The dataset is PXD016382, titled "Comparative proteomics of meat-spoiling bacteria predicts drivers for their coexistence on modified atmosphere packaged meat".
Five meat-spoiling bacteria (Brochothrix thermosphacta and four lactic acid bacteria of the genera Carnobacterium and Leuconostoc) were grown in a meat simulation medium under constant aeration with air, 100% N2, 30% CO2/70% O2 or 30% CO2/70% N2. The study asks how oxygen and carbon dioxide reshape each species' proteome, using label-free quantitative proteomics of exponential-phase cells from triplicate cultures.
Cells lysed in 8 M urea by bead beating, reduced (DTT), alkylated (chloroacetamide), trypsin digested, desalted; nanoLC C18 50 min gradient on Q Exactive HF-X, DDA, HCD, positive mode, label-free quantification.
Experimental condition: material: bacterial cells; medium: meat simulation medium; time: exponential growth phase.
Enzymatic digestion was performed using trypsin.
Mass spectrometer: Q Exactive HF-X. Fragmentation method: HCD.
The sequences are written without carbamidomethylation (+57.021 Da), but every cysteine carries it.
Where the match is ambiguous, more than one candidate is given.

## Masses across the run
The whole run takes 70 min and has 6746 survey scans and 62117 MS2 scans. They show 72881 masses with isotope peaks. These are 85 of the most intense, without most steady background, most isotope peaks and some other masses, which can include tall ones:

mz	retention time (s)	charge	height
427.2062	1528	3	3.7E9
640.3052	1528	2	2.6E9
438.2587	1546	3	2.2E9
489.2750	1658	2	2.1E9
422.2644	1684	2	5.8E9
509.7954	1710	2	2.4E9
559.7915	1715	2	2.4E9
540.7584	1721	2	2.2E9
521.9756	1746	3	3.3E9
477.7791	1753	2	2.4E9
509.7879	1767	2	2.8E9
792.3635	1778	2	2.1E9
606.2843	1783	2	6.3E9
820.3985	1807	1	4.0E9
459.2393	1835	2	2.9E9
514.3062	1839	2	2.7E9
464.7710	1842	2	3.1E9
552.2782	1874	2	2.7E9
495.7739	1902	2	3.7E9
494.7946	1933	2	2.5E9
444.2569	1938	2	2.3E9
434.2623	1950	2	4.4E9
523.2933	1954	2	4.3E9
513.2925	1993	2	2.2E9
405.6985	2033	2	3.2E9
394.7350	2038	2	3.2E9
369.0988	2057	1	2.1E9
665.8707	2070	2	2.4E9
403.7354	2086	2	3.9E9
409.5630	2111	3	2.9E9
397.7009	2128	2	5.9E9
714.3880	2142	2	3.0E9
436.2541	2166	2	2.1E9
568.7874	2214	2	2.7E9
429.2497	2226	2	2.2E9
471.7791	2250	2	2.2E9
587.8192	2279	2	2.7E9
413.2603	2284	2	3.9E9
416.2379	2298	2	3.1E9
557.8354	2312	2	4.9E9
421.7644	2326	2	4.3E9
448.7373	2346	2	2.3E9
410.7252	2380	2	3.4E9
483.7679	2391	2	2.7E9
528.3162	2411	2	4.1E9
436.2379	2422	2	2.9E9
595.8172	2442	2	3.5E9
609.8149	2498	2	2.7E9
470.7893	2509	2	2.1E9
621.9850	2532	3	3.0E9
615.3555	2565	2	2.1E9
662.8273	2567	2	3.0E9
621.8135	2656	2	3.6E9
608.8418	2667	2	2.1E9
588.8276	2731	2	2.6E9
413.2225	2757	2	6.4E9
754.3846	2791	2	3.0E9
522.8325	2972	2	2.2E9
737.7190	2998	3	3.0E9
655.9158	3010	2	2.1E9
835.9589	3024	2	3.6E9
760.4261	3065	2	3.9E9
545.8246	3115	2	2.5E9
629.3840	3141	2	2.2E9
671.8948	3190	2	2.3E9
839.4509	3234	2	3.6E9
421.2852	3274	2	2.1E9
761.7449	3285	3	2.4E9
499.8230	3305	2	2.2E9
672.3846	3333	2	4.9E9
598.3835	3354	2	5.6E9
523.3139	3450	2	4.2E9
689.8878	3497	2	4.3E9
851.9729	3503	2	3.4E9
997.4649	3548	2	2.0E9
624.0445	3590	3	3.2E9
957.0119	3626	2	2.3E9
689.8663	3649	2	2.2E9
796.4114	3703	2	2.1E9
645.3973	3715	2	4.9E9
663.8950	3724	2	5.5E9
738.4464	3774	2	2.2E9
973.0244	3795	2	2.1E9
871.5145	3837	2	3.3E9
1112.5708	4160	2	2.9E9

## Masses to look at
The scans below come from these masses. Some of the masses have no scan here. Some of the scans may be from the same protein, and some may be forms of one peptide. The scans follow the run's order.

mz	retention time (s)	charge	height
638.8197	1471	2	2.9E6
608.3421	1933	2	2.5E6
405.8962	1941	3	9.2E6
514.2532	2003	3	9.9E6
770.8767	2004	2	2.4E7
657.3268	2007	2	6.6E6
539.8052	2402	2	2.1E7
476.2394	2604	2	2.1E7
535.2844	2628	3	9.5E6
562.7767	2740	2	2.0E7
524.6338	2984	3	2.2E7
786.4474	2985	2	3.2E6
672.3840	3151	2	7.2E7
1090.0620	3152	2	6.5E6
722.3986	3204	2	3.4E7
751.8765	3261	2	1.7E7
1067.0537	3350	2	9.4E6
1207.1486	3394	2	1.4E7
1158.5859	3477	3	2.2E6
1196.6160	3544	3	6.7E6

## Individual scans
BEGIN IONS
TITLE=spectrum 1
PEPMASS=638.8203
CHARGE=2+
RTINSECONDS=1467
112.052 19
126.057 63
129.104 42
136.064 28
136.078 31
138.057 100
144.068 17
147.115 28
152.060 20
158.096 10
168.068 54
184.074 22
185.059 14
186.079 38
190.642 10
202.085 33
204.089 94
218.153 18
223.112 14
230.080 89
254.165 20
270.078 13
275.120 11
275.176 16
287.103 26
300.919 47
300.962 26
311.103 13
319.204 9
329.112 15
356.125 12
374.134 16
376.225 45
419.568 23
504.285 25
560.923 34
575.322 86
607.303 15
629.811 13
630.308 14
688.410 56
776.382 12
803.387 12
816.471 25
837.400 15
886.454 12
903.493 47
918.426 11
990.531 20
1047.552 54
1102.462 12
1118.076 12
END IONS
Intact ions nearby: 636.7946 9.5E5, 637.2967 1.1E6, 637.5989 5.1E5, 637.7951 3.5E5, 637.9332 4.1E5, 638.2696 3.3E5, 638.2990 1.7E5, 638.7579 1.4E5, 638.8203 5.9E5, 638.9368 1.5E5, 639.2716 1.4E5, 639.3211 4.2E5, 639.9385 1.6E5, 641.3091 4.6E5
Fragment annotation: {"129.104": "y1-H2O", "147.115": "y1", "202.085": "a2", "218.153": "y2", "230.080": "b2", "270.078": "b3-NH3", "287.103": "b3", "319.204": "y3", "356.125": "b4-H2O", "374.134": "b4", "376.225": "y4", "504.285": "y5", "575.322": "y6", "629.811": "p-H2O²⁺", "630.308": "p-NH3²⁺", "688.410": "y7", "816.471": "y8", "903.493": "y9", "990.531": "y10", "1047.552": "y11"}
Possible sequences: {"NDGSSQLAQGTAK": "very strong"}

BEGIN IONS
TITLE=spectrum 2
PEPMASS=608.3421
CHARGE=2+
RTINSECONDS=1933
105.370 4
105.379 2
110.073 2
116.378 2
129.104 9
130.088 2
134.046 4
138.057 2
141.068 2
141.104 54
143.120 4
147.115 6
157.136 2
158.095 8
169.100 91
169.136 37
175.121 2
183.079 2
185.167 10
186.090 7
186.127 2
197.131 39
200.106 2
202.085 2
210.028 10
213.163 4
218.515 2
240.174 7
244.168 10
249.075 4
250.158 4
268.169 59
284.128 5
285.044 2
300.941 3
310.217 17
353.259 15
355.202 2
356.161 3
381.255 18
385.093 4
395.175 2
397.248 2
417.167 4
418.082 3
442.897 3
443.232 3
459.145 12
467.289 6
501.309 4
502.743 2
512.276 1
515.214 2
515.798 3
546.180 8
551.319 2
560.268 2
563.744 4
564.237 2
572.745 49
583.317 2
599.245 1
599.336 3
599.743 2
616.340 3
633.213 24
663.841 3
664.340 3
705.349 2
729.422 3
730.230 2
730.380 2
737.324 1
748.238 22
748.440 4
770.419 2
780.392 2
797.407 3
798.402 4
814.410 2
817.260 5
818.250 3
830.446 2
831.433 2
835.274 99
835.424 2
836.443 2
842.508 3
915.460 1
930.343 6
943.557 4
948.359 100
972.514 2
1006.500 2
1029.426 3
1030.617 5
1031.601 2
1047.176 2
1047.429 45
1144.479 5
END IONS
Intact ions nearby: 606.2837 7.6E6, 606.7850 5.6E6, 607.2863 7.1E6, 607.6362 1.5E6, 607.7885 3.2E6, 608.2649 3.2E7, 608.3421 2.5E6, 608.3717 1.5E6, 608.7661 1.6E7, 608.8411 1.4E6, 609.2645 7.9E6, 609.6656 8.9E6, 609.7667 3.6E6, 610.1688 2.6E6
Fragment annotation: {"129.104": "y1-H2O", "130.088": "y1-NH3", "147.115": "y1", "158.095": "a2", "186.090": "b2", "244.168": "y2", "355.202": "y3-H2O", "356.161": "b4-H2O", "501.309": "y4", "515.798": "y9²⁺", "551.319": "y10²⁺", "583.317": "b6-NH3", "599.336": "p-H2O²⁺", "616.340": "y5", "729.422": "y6", "842.508": "y7", "943.557": "y8", "972.514": "b9"}
Possible sequences: {"NASTLLDKEPK": "strong"}

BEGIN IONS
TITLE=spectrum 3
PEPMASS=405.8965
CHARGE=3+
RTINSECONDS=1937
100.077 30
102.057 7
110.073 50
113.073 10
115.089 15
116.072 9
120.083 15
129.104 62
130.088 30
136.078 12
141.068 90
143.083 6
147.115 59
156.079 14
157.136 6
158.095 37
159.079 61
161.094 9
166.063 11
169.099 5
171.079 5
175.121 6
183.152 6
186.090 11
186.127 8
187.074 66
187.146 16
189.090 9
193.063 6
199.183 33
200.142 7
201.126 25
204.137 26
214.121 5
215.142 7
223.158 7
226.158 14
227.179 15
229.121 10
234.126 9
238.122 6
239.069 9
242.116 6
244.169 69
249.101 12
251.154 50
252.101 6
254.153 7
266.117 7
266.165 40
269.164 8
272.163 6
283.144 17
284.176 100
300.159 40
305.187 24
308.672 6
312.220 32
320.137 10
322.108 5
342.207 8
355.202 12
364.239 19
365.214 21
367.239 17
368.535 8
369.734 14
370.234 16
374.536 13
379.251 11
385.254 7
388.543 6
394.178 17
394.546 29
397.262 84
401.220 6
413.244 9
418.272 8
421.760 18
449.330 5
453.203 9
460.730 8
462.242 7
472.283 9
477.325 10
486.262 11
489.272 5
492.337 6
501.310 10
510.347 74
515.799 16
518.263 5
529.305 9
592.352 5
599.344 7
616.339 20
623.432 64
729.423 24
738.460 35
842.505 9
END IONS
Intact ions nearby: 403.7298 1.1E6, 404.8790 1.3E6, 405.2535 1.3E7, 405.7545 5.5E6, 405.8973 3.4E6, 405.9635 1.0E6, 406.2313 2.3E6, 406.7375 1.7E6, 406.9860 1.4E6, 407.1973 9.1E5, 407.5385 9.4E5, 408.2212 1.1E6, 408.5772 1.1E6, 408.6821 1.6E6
Same neutral mass as scan 2, at another charge and at about the same time. Shared peaks include that scan's b2, y1, y2, y4, y5, y6, y7 and y9²⁺.
Fragment annotation: {"102.057": "E immonium", "129.104": "y1-H2O", "130.088": "y1-NH3", "147.115": "y1", "158.095": "a2", "186.090": "b2", "226.158": "y2-H2O", "244.169": "y2", "300.159": "y5-NH3²⁺", "308.672": "y5²⁺", "342.207": "internal LLD", "355.202": "y3-H2O", "365.214": "y6²⁺", "413.244": "y7-NH3²⁺", "421.760": "y7²⁺", "472.283": "y8²⁺", "486.262": "internal LDKE", "501.310": "y4", "515.799": "y9²⁺", "616.339": "y5", "729.423": "y6", "842.505": "y7"}
Possible sequences: {"NASTLLDKEPK": "very strong"}
Apparently also in the isolation window: ADLIIHK/2 at m/z 405.25, with b2 187.074, y2 284.176, y3 397.262, y4 510.347, y5 623.432, y6 738.460

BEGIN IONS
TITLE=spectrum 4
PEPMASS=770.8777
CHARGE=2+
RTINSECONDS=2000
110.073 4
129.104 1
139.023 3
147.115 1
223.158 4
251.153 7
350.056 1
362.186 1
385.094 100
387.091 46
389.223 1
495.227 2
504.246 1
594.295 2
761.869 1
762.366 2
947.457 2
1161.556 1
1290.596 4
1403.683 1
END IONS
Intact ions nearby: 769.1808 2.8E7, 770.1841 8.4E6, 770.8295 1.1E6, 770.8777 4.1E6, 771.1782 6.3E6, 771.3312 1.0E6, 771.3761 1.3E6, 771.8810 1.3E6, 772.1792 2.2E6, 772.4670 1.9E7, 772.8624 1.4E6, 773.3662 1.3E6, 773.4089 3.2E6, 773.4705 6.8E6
Fragment annotation: {"110.073": "H immonium", "129.104": "y1-H2O", "147.115": "y1", "223.158": "a2", "251.153": "b2", "362.186": "b3-H2O", "389.223": "y3", "495.227": "b4", "504.246": "y4", "594.295": "b5", "761.869": "p-H2O²⁺", "762.366": "p-NH3²⁺", "947.457": "y8", "1161.556": "y10", "1290.596": "y11", "1403.683": "y12"}
Possible sequences: {"HLEDVSQLDDNQK": "very strong"}

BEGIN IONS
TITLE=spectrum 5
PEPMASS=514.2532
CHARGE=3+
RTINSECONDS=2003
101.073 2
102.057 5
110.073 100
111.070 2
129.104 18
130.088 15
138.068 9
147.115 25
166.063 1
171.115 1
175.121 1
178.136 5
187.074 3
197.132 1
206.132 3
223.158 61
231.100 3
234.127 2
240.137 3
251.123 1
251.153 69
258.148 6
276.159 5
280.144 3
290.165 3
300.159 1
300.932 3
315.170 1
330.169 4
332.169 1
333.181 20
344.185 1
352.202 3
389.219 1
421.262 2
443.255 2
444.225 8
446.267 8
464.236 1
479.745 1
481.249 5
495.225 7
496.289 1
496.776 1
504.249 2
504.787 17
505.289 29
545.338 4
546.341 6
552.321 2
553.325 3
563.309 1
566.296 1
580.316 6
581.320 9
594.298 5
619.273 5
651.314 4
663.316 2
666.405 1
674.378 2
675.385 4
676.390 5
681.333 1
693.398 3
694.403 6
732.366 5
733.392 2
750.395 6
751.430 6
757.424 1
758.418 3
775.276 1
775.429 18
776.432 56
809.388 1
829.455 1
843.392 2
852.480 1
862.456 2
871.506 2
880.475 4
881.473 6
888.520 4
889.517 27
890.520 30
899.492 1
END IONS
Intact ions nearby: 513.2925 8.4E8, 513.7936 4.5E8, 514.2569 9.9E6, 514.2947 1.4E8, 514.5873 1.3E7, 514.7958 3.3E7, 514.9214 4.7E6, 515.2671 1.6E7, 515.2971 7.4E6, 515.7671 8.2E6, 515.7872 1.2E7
The same neutral mass as scan 4, at another charge and at about the same time. Shared peaks include that scan's b2, b4, b5, y1, y3 and y4.
Fragment annotation: {"101.073": "Q immonium", "102.057": "E immonium", "110.073": "H immonium", "129.104": "y1-H2O", "130.088": "y1-NH3", "147.115": "y1", "223.158": "a2", "251.153": "b2", "258.148": "y2-NH3", "315.170": "internal VSQ", "352.202": "a3", "389.219": "y3", "495.225": "b4", "504.249": "y4", "594.298": "b5", "619.273": "y5", "663.316": "b6-H2O", "681.333": "b6", "732.366": "y6", "809.388": "b7", "843.392": "y7-NH3"}
Possible sequences: {"HLEDVSQLDDNQK": "very strong"}
Apparently also in the isolation window: HLTEVLGEK/2 at m/z 513.29, with y2 276.159, y3 333.181, y4 446.267, b4 481.249, y5 545.338, b5 580.316, y6 674.378, b6 693.398, y7 775.429, y8 888.520

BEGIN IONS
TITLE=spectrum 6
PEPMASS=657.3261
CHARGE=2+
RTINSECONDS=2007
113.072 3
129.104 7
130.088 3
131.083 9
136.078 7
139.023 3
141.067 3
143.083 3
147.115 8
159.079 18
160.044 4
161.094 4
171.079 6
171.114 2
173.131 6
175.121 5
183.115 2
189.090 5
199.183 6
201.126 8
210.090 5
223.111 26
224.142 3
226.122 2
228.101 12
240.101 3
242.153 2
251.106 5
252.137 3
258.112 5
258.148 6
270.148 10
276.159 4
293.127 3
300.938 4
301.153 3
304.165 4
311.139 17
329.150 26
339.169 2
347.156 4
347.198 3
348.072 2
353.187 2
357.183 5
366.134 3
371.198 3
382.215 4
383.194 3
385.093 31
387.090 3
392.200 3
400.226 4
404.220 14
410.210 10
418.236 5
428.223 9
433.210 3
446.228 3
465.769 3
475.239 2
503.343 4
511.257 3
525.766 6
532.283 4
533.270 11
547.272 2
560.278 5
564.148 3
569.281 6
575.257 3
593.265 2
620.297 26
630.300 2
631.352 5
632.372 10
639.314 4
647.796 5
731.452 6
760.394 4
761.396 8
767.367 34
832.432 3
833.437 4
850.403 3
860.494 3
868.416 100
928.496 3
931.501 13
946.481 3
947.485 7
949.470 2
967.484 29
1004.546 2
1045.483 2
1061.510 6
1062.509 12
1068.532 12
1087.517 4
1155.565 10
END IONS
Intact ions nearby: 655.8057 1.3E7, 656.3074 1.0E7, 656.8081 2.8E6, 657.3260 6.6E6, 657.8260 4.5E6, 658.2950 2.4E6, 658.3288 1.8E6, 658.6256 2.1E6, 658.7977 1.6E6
Fragment annotation: {"129.104": "y1-H2O", "130.088": "y1-NH3", "131.083": "a2", "141.067": "b2-H2O", "147.115": "y1", "159.079": "b2", "161.094": "internal ST-CO", "171.079": "internal ST-H2O", "173.131": "internal TV-CO", "183.115": "internal TV-H2O", "189.090": "internal ST", "201.126": "internal TV", "228.101": "b3-H2O", "240.101": "internal EGA-H2O", "258.112": "internal EGA", "258.148": "y2-H2O", "276.159": "y2", "329.150": "b4-H2O", "347.156": "b4", "347.198": "y3", "404.220": "y4", "418.236": "a5", "428.223": "b5-H2O", "446.228": "b5", "475.239": "y9-H2O²⁺", "525.766": "y10-H2O²⁺", "533.270": "y5", "569.281": "y11-H2O²⁺", "620.297": "y6", "767.367": "y7", "850.403": "y8-H2O", "868.416": "y8", "949.470": "y9-H2O", "967.484": "y9", "1068.532": "y10", "1155.565": "y11"}
Possible sequences: {"ASSTVTFSEGAEK": "very strong"}

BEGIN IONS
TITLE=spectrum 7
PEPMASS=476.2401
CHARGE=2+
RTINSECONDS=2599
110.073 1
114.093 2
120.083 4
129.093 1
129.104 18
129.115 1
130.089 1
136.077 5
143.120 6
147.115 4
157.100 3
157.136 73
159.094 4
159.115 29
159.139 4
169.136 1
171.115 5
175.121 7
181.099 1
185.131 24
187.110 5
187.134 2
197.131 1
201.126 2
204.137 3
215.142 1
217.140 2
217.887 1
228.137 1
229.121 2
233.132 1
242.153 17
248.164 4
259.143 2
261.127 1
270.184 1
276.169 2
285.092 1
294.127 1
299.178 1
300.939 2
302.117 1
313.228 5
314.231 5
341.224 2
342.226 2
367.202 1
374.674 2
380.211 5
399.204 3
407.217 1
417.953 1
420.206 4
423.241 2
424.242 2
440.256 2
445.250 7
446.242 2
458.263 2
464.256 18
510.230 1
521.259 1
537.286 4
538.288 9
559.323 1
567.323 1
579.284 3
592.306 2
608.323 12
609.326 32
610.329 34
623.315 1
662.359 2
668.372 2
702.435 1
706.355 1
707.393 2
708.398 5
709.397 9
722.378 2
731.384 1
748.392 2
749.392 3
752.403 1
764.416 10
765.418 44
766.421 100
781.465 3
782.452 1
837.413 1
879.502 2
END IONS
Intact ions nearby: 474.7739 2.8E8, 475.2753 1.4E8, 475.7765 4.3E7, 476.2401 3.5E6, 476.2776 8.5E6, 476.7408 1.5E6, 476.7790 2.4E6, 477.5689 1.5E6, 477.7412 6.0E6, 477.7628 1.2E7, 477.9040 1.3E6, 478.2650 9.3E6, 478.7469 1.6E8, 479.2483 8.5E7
Fragment annotation: {"129.104": "y1-H2O", "130.089": "y1-NH3", "136.077": "Y immonium", "147.115": "y1", "159.094": "W immonium", "159.115": "a2", "187.110": "b2", "204.137": "y2", "367.202": "y3", "374.674": "y6-NH3²⁺", "464.256": "y4", "579.284": "y5"}
Possible sequences: {"SVWDPYGK": "strong"}
Apparently also in the isolation window: ALGVANFTR/2 at m/z 474.77, with y1 175.121, b2 185.131, b3 242.153, y2 276.169, b4 341.224, y3 423.241, y4 537.286, y5 608.323, y6 707.393, y7 764.416

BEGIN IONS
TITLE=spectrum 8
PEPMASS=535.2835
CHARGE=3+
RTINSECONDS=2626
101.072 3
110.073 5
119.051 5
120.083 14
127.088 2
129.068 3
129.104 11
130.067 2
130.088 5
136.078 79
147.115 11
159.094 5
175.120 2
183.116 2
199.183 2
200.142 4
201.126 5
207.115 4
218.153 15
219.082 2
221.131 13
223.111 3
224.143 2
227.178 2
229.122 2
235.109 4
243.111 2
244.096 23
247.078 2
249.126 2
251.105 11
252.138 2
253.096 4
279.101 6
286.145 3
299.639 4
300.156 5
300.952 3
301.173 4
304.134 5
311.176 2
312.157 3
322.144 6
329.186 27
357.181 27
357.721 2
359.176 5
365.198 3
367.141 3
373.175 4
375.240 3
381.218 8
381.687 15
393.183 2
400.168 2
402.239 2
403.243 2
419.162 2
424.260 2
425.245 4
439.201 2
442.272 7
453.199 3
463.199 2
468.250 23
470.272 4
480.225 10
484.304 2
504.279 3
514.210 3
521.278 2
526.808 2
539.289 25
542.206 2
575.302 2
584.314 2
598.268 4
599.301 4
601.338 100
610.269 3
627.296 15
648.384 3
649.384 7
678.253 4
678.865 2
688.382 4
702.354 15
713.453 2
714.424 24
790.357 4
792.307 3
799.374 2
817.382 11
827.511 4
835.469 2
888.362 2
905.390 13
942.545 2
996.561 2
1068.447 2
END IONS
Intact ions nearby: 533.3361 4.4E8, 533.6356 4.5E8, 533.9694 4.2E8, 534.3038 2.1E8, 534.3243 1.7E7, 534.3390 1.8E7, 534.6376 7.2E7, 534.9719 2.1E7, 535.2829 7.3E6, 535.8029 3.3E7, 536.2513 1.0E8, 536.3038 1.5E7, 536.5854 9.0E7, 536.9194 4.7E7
Fragment annotation: no ion series assigned
Possible sequences: unassigned

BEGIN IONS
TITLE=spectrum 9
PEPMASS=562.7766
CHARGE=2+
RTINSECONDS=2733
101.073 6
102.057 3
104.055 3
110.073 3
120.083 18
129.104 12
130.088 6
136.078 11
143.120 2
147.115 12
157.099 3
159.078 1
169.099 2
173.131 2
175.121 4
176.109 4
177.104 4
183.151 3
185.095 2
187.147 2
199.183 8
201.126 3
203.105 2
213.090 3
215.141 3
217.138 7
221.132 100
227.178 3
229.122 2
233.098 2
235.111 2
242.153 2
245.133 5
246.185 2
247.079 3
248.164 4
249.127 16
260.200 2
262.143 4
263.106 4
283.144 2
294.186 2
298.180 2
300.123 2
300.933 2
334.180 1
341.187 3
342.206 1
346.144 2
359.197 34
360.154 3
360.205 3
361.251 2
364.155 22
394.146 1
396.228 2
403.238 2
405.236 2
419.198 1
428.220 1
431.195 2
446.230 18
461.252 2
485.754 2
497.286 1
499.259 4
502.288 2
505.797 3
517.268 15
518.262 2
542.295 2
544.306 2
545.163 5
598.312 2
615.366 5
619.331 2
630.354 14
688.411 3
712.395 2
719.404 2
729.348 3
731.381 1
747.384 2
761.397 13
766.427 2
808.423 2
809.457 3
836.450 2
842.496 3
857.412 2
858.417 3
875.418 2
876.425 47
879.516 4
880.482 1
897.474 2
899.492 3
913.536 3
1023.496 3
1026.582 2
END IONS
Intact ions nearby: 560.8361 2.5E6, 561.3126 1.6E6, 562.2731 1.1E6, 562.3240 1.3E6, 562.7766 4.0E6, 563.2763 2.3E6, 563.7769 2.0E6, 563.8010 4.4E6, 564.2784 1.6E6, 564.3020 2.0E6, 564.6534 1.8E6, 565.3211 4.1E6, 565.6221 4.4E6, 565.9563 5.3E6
Fragment annotation: {"104.055": "M immonium", "120.083": "F immonium", "129.104": "y1-H2O", "130.088": "y1-NH3", "147.115": "y1", "157.099": "internal SP-CO", "159.078": "internal AS", "185.095": "internal SP", "213.090": "internal PD", "217.138": "internal ML-CO", "221.132": "a2", "235.111": "internal FD-CO", "245.133": "internal ML", "247.079": "internal DM", "249.127": "b2", "262.143": "y2", "263.106": "internal FD", "300.123": "internal SPD", "341.187": "y3-H2O", "346.144": "b3-H2O", "359.197": "y3", "364.155": "b3", "394.146": "internal FDM", "428.220": "y4-H2O", "446.230": "y4", "499.259": "y5-H2O", "517.268": "y5", "630.354": "y6", "761.397": "y7", "858.417": "y8-H2O", "876.425": "y8", "1023.496": "y9"}
Possible sequences: {"TFDMLASPDK": "very strong"}

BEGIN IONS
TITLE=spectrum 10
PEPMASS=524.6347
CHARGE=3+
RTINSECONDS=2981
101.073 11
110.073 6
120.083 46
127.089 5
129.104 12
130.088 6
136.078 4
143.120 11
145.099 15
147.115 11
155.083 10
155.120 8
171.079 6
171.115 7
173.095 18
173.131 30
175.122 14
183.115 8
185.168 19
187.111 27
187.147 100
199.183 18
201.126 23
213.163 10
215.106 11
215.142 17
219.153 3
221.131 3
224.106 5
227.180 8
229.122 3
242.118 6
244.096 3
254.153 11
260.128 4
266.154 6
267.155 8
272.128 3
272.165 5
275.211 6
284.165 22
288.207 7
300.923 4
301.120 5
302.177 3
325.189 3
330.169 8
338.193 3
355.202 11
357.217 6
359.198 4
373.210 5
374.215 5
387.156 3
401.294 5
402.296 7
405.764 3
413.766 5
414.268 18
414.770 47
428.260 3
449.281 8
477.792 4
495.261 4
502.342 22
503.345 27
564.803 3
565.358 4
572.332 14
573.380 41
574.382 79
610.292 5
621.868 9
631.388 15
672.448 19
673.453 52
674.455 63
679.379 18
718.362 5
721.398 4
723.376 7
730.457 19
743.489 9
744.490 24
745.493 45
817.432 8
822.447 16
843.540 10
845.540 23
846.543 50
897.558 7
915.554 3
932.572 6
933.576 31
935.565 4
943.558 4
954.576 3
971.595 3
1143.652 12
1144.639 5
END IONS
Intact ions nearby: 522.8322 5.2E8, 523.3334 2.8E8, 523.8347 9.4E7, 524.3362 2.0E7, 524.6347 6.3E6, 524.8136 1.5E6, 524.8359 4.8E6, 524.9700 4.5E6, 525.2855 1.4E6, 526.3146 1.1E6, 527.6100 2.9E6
Fragment annotation: {"101.073": "Q immonium", "129.104": "y1-H2O", "130.088": "y1-NH3", "147.115": "y1", "187.147": "a2", "215.142": "b2", "272.128": "internal DVG", "275.211": "y2", "301.120": "internal GDQ", "302.177": "a3", "330.169": "b3", "357.217": "y6-NH3²⁺", "387.156": "internal DVGD", "413.766": "y7-NH3²⁺", "477.792": "y8-NH3²⁺", "502.342": "y4", "572.332": "y10²⁺", "621.868": "y11²⁺", "631.388": "y5", "679.379": "y12²⁺", "730.457": "y6", "843.540": "y7", "954.576": "y8-NH3", "971.595": "y8", "1143.652": "y10"}
Possible sequences: {"TLDVGDQLVENLKK": "very strong"}

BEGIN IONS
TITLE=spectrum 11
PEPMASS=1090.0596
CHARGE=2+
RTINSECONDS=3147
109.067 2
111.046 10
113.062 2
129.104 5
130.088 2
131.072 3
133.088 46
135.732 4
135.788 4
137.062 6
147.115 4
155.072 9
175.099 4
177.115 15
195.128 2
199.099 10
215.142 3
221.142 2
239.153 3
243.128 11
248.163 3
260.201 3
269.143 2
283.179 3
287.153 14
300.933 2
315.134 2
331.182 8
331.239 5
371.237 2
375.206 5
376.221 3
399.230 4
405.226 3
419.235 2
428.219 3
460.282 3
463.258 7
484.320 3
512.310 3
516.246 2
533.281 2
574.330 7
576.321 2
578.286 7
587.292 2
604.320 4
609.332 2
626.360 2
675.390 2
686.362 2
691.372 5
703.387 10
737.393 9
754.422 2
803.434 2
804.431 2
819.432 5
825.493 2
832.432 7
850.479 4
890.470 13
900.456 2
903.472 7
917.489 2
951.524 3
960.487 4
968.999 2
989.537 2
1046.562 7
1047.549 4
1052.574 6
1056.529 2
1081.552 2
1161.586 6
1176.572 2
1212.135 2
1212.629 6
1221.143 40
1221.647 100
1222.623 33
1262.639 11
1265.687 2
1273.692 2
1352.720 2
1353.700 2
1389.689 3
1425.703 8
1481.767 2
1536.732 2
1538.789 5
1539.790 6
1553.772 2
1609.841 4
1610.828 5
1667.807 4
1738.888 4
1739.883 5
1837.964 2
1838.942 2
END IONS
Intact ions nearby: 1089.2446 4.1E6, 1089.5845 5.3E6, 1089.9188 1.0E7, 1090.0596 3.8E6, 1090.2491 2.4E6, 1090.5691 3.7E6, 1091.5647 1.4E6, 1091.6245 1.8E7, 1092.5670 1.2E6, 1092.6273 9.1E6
Fragment annotation: {"129.104": "y1-H2O", "130.088": "y1-NH3", "147.115": "y1", "215.142": "a2", "248.163": "y2", "371.237": "a4", "376.221": "y4", "399.230": "b4", "428.219": "internal AQLD", "463.258": "y5", "484.320": "a5", "512.310": "b5", "578.286": "y6", "609.332": "b6-NH3", "626.360": "b6", "691.372": "y7", "737.393": "b7-NH3", "754.422": "b7", "819.432": "y8", "890.470": "y9", "900.456": "b8-NH3", "917.489": "b8", "960.487": "y19-NH3²⁺", "968.999": "y19²⁺", "989.537": "y10", "1046.562": "y11", "1081.552": "p-NH3²⁺", "1161.586": "y12", "1262.639": "y13", "1425.703": "y14", "1536.732": "y15-NH3", "1553.772": "y15", "1667.807": "y16"}
Possible sequences: {"LEVGLNQYTDGVAQLDSGATK": "very strong"}

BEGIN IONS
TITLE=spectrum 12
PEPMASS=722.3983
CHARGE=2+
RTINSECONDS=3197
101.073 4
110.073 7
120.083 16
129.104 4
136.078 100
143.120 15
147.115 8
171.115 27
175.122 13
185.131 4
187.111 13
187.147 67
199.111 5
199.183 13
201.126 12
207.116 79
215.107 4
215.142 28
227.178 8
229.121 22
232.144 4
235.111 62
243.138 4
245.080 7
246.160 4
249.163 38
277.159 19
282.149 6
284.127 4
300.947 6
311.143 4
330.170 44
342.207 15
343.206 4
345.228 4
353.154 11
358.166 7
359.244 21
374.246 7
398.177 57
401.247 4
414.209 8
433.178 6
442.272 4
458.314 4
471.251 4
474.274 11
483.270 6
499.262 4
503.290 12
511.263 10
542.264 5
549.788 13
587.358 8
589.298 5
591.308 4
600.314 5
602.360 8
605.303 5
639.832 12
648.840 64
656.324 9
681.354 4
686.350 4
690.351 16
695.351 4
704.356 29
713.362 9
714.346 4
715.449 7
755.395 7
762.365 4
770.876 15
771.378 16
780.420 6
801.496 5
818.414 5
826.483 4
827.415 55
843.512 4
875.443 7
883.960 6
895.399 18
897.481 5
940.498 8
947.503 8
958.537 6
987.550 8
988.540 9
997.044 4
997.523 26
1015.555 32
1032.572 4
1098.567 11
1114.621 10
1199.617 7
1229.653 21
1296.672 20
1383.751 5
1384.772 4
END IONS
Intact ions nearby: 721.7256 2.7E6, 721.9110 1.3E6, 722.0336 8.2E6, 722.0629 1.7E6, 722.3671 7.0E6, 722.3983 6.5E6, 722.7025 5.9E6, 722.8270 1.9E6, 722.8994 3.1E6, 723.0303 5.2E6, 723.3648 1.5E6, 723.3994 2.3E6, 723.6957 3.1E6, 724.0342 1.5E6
Compared with scan 10, the neutral mass is about 128.10 Da lighter. The peaks in common include scan 10's b2, b3 and y1. Shifted by that mass: scan 10's y4 to 374.246 (y3 here), y5 to 503.290 (y4 here), y6 to 602.360 (y5 here), y7 to 715.449 (y6 here), y8 to 843.512 (y7 here).
Fragment annotation: {"101.073": "Q immonium", "129.104": "y1-H2O", "147.115": "y1", "187.147": "a2", "215.142": "b2", "330.170": "b3", "342.207": "internal LVE", "374.246": "y3", "503.290": "y4", "602.360": "y5", "715.449": "y6", "826.483": "y7-NH3", "843.512": "y7", "958.537": "y8", "1015.555": "y9", "1114.621": "y10", "1229.653": "y11"}
Possible sequences: {"TLDVGDQLVENLK": "very strong"}
Apparently also in the isolation window: VAVTGQSHGPELGETIELLGR/3 at m/z 721.73, with b2 171.115, y1 175.122, y2 232.144, y3 345.228, y4 458.314, y5 587.358, y7 801.496

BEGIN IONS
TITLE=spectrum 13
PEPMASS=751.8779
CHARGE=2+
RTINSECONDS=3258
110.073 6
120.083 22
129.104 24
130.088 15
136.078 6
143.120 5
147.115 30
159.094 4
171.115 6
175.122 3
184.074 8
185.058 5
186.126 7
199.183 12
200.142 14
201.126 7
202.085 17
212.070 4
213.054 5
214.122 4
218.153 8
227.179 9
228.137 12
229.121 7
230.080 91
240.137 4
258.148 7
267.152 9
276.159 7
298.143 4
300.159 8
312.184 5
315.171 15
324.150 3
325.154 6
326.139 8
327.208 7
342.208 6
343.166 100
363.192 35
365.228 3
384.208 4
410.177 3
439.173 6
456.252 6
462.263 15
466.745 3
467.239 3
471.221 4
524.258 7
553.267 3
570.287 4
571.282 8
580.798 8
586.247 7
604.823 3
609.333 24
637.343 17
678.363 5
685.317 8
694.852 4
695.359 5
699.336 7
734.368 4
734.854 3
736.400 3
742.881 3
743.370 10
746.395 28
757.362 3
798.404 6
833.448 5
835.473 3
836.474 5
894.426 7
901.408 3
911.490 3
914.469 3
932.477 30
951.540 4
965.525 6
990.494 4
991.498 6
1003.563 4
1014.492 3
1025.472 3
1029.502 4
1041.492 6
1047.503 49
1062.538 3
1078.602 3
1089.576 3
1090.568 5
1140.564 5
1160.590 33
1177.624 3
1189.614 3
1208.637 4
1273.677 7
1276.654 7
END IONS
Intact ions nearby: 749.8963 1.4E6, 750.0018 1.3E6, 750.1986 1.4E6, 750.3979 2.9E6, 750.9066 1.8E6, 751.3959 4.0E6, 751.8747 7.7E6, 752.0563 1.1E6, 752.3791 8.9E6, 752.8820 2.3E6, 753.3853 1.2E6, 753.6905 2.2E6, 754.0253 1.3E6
Fragment annotation: {"110.073": "H immonium", "120.083": "F immonium", "129.104": "y1-H2O", "130.088": "y1-NH3", "147.115": "y1", "159.094": "W immonium", "199.183": "internal LL-CO", "201.126": "internal DL-CO", "202.085": "a2", "212.070": "b2-H2O", "213.054": "b2-NH3", "227.179": "internal LL", "229.121": "internal DL", "230.080": "b2", "258.148": "y2-H2O", "276.159": "y2", "315.171": "a3", "324.150": "internal WH", "325.154": "b3-H2O", "326.139": "b3-NH3", "342.208": "internal DLL", "343.166": "b3", "363.192": "y3", "384.208": "internal HFV", "456.252": "b4", "462.263": "y4", "466.745": "y7²⁺", "471.221": "internal WHF", "524.258": "y8²⁺", "553.267": "b5-H2O", "570.287": "internal WHFV", "571.282": "b5", "580.798": "y9²⁺", "586.247": "internal DWHF", "609.333": "y5", "637.343": "y10²⁺", "694.852": "y11²⁺", "695.359": "y11²⁺ 13C", "743.370": "p-NH3²⁺", "746.395": "y6", "757.362": "b6", "894.426": "b7", "914.469": "y7-H2O", "932.477": "y7", "1029.502": "y8-H2O", "1041.492": "b8", "1047.503": "y8", "1140.564": "b9", "1160.590": "y9", "1273.677": "y10"}
Possible sequences: {"NDLLDWHFVSEK": "very strong"}

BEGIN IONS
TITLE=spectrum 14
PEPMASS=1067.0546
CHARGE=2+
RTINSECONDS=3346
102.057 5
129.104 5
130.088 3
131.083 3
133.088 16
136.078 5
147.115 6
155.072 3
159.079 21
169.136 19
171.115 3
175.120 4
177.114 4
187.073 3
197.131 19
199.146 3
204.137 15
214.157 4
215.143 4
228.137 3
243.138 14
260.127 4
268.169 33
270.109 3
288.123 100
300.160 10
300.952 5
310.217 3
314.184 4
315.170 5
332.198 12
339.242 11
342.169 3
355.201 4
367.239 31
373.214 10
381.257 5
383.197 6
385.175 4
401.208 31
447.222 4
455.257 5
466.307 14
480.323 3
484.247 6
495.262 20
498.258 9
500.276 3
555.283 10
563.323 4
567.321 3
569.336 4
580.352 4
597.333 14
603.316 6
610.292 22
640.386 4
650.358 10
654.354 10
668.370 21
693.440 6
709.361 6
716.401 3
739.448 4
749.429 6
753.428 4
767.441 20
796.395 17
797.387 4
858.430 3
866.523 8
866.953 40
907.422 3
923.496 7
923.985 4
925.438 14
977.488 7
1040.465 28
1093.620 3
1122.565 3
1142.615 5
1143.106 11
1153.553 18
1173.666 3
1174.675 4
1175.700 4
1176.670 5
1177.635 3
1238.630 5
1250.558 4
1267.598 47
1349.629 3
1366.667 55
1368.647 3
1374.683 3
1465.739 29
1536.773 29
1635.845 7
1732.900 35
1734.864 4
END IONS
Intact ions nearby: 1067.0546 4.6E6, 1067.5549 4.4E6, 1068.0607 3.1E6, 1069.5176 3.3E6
Fragment annotation: {"102.057": "E immonium", "129.104": "y1-H2O", "130.088": "y1-NH3", "131.083": "a2", "136.078": "Y immonium", "147.115": "y1", "159.079": "b2", "169.136": "internal PV-CO", "171.115": "internal VA", "187.073": "internal GE", "197.131": "internal PV", "199.146": "internal VV", "204.137": "y2", "215.143": "internal EL-CO", "228.137": "internal NL", "243.138": "internal EL", "260.127": "a3", "268.169": "internal PVA", "270.109": "b3-H2O", "288.123": "b3", "300.160": "internal GEL", "310.217": "internal LPV", "314.184": "y3-H2O", "315.170": "y3-NH3", "332.198": "y3", "367.239": "internal PVAV", "373.214": "a4", "381.257": "internal LPVA", "383.197": "b4-H2O", "401.208": "b4", "466.307": "internal PVAVV", "495.262": "y4", "498.258": "b5", "569.336": "a6", "580.352": "internal PVAVVN", "597.333": "b6", "610.292": "y5", "650.358": "b7-H2O", "668.370": "b7", "709.361": "y6", "739.448": "a8", "749.429": "b8-H2O", "767.441": "b8", "796.395": "y7", "866.953": "y16²⁺", "907.422": "y8-H2O", "923.496": "y17²⁺", "925.438": "y8", "1040.465": "y9", "1153.553": "y10", "1267.598": "y11", "1349.629": "y12-NH3", "1366.667": "y12", "1465.739": "y13", "1536.773": "y14", "1635.845": "y15", "1732.900": "y16"}
Possible sequences: {"TGELPVAVVNLDESVDYQGK": "very strong"}

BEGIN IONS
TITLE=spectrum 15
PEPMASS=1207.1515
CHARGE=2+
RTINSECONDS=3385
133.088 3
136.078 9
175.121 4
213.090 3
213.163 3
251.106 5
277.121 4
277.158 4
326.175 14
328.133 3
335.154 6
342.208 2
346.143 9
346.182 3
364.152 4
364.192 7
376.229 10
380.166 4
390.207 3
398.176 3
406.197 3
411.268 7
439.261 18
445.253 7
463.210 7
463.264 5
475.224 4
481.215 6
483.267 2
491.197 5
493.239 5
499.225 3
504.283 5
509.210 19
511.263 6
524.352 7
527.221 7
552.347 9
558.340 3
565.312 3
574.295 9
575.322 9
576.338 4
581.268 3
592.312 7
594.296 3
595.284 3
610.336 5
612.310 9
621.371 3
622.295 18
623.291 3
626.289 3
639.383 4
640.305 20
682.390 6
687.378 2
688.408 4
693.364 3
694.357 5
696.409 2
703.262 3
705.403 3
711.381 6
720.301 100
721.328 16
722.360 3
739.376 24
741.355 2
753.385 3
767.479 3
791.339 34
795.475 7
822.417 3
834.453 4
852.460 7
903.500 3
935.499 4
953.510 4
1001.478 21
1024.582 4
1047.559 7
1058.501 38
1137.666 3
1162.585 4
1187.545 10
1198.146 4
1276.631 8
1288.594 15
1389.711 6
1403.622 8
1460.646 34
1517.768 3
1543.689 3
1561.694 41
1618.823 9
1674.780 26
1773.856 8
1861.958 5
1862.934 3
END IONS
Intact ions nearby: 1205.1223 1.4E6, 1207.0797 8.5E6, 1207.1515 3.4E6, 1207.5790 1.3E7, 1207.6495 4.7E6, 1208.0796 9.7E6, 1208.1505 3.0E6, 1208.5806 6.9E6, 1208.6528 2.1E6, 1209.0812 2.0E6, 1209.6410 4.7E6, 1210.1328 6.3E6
Relative to scan 1, this peptide measures about 1136.66 Da heavier. Recurring here: scan 1's y5, y6, y7, y9 and y11.
Fragment annotation: {"326.175": "b3", "411.268": "a4", "439.261": "b4", "504.283": "y5", "524.352": "a5", "552.347": "b5", "575.322": "y6", "621.371": "b6-H2O", "639.383": "b6", "688.408": "y7", "696.409": "b7", "767.479": "a8", "795.475": "b8", "903.500": "y9", "1024.582": "b10", "1047.559": "y11", "1137.666": "b11", "1162.585": "y12", "1198.146": "p-H2O²⁺", "1276.631": "y13", "1389.711": "y14", "1517.768": "y15", "1618.823": "y16", "1861.958": "y19"}
Possible sequences: {"LPDLISGVTQLNDGSSQLAQGTAK": "very strong"}

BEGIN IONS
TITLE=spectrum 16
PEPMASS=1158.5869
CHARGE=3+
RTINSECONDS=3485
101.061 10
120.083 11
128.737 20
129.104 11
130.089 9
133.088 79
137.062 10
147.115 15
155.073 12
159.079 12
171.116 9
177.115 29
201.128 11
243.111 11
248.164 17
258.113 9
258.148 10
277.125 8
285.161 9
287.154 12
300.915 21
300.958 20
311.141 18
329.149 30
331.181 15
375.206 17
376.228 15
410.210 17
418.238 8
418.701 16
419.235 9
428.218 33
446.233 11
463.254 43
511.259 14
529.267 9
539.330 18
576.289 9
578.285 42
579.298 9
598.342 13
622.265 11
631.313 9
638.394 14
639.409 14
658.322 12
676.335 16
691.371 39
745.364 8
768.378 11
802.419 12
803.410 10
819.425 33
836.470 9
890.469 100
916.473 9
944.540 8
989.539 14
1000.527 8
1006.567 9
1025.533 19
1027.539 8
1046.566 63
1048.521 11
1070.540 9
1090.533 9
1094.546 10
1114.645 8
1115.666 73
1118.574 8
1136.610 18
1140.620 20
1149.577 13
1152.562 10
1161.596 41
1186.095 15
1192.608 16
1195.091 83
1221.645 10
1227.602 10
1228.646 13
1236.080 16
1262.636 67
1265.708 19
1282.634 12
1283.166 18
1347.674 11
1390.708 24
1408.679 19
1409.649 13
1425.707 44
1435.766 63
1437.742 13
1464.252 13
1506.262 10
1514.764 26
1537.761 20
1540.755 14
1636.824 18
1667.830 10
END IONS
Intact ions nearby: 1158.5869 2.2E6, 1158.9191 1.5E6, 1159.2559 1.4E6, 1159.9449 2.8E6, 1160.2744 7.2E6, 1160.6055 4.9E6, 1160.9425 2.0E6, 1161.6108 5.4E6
Compared with scan 11, the neutral mass is about 1294.63 Da heavier. Recurring here: that scan's y8, y9, y10, y11, y12, y13, y14 and y16.
Fragment annotation: {"120.083": "F immonium", "129.104": "y1-H2O", "130.089": "y1-NH3", "147.115": "y1", "159.079": "b2", "171.116": "internal GL", "201.128": "internal TV", "243.111": "internal NQ", "248.164": "y2", "258.113": "internal EGA", "258.148": "internal EK", "285.161": "internal GLN", "329.149": "b4-H2O", "376.228": "y4", "418.238": "a5", "428.218": "b5-H2O", "446.233": "b5", "463.254": "y5", "529.267": "b6-H2O", "578.285": "y6", "676.335": "b7-H2O", "691.371": "y7", "768.378": "y15-H2O²⁺", "802.419": "y8-NH3", "819.425": "y8", "890.469": "y9", "989.539": "y10", "1046.566": "y11", "1152.562": "p-H2O³⁺", "1161.596": "y12", "1262.636": "y13", "1390.708": "y27²⁺", "1408.679": "y14-NH3", "1425.707": "y14", "1464.252": "y28²⁺", "1506.262": "b29²⁺", "1514.764": "y29²⁺", "1537.761": "b15", "1540.755": "b30-H2O²⁺", "1636.824": "b16", "1667.830": "y16"}
Possible sequences: {"ASSTVTFSEGAEKLEVGLNQYTDGVAQLDSGATK": "very strong"}

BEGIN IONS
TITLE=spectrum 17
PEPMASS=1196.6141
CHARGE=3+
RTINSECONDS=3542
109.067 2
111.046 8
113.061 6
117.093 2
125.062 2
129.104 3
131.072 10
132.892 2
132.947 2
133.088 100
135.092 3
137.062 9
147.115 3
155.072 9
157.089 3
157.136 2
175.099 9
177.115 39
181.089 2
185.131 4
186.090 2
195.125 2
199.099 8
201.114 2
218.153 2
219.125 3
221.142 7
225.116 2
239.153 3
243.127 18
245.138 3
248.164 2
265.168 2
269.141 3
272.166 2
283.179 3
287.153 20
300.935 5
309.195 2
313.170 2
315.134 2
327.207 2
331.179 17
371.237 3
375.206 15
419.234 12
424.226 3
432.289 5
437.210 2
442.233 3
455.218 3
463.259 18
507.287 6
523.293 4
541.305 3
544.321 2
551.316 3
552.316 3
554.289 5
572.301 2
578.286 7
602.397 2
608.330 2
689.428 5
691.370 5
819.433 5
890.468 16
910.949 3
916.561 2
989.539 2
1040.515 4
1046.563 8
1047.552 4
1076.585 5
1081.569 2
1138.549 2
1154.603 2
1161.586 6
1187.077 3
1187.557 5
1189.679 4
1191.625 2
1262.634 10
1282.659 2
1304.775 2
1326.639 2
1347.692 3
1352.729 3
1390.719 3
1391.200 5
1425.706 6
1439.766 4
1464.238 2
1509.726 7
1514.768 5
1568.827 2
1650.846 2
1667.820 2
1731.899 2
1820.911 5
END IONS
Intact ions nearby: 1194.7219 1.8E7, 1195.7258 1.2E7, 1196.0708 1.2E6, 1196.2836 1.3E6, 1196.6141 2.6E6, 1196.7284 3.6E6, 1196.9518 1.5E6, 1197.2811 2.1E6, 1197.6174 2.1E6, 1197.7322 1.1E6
Fragment annotation: {"129.104": "y1-H2O", "147.115": "y1", "157.136": "a2", "185.131": "b2", "248.164": "y2", "272.166": "b3", "371.237": "internal EKL", "442.233": "b5-H2O", "463.259": "y5", "541.305": "b6-H2O", "572.301": "y12-H2O²⁺", "578.286": "y6", "691.370": "y7", "819.433": "y8", "890.468": "y9", "910.949": "y18-NH3²⁺", "989.539": "y10", "1046.563": "y11", "1081.569": "b21²⁺", "1161.586": "y12", "1262.634": "y13", "1282.659": "y25²⁺", "1425.706": "y14", "1464.238": "y28²⁺", "1514.768": "y29²⁺", "1650.846": "b16", "1667.820": "y16", "1731.899": "b17-H2O"}
Possible sequences: {"LASSTVTFSEGAEKLEVGLNQYTDGVAQLDSGATK picked at isotope +1": "very strong"}

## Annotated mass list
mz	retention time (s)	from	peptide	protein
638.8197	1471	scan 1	NDGSSQLAQGTAK	YhgE/Pip domain-containing protein (A0AAW8RAD5)
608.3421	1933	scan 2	NASTLLDKEPK	YhgE/Pip domain-containing protein (A0AAW8RAD5)
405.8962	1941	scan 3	NASTLLDKEPK	YhgE/Pip domain-containing protein (A0AAW8RAD5)
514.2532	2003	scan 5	HLEDVSQLDDNQK	a variant or close relative of YhgE/Pip domain-containing protein (A0AAW8RAD5)
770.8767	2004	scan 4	HLEDVSQLDDNQK	a variant or close relative of YhgE/Pip domain-containing protein (A0AAW8RAD5)
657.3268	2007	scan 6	ASSTVTFSEGAEK	YhgE/Pip domain-containing protein (A0AAW8RAD5)
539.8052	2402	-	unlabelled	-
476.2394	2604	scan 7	SVWDPYGK	YhgE/Pip domain-containing protein (A0AAW8RAD5)
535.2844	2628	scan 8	unlabelled	-
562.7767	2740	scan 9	TFDMLASPDK	YhgE/Pip domain-containing protein (A0AAW8RAD5)
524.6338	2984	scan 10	TLDVGDQLVENLKK	YhgE/Pip domain-containing protein (A0AAW8RAD5)
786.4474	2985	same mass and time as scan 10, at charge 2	TLDVGDQLVENLKK	YhgE/Pip domain-containing protein (A0AAW8RAD5)
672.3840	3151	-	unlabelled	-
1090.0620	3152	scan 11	LEVGLNQYTDGVAQLDSGATK	YhgE/Pip domain-containing protein (A0AAW8RAD5)
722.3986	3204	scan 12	TLDVGDQLVENLK	YhgE/Pip domain-containing protein (A0AAW8RAD5)
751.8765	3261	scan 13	NDLLDWHFVSEK	YhgE/Pip domain-containing protein (A0AAW8RAD5)
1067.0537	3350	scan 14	TGELPVAVVNLDESVDYQGK	YhgE/Pip domain-containing protein (A0AAW8RAD5)
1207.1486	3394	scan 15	LPDLISGVTQLNDGSSQLAQGTAK	YhgE/Pip domain-containing protein (A0AAW8RAD5)
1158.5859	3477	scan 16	ASSTVTFSEGAEKLEVGLNQYTDGVAQLDSGATK	YhgE/Pip domain-containing protein (A0AAW8RAD5)
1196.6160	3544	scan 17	LASSTVTFSEGAEKLEVGLNQYTDGVAQLDSGATK picked at isotope +1	YhgE/Pip domain-containing protein (A0AAW8RAD5)

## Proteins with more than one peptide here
- Scans 1, 2, 3, 4, 5, 6, 7, 9, 10, 11, 12, 13, 14, 15, 16 and 17: 14 peptides of YhgE/Pip domain-containing protein (MX635_09980, A0AAW8RAD5) or of its close relatives.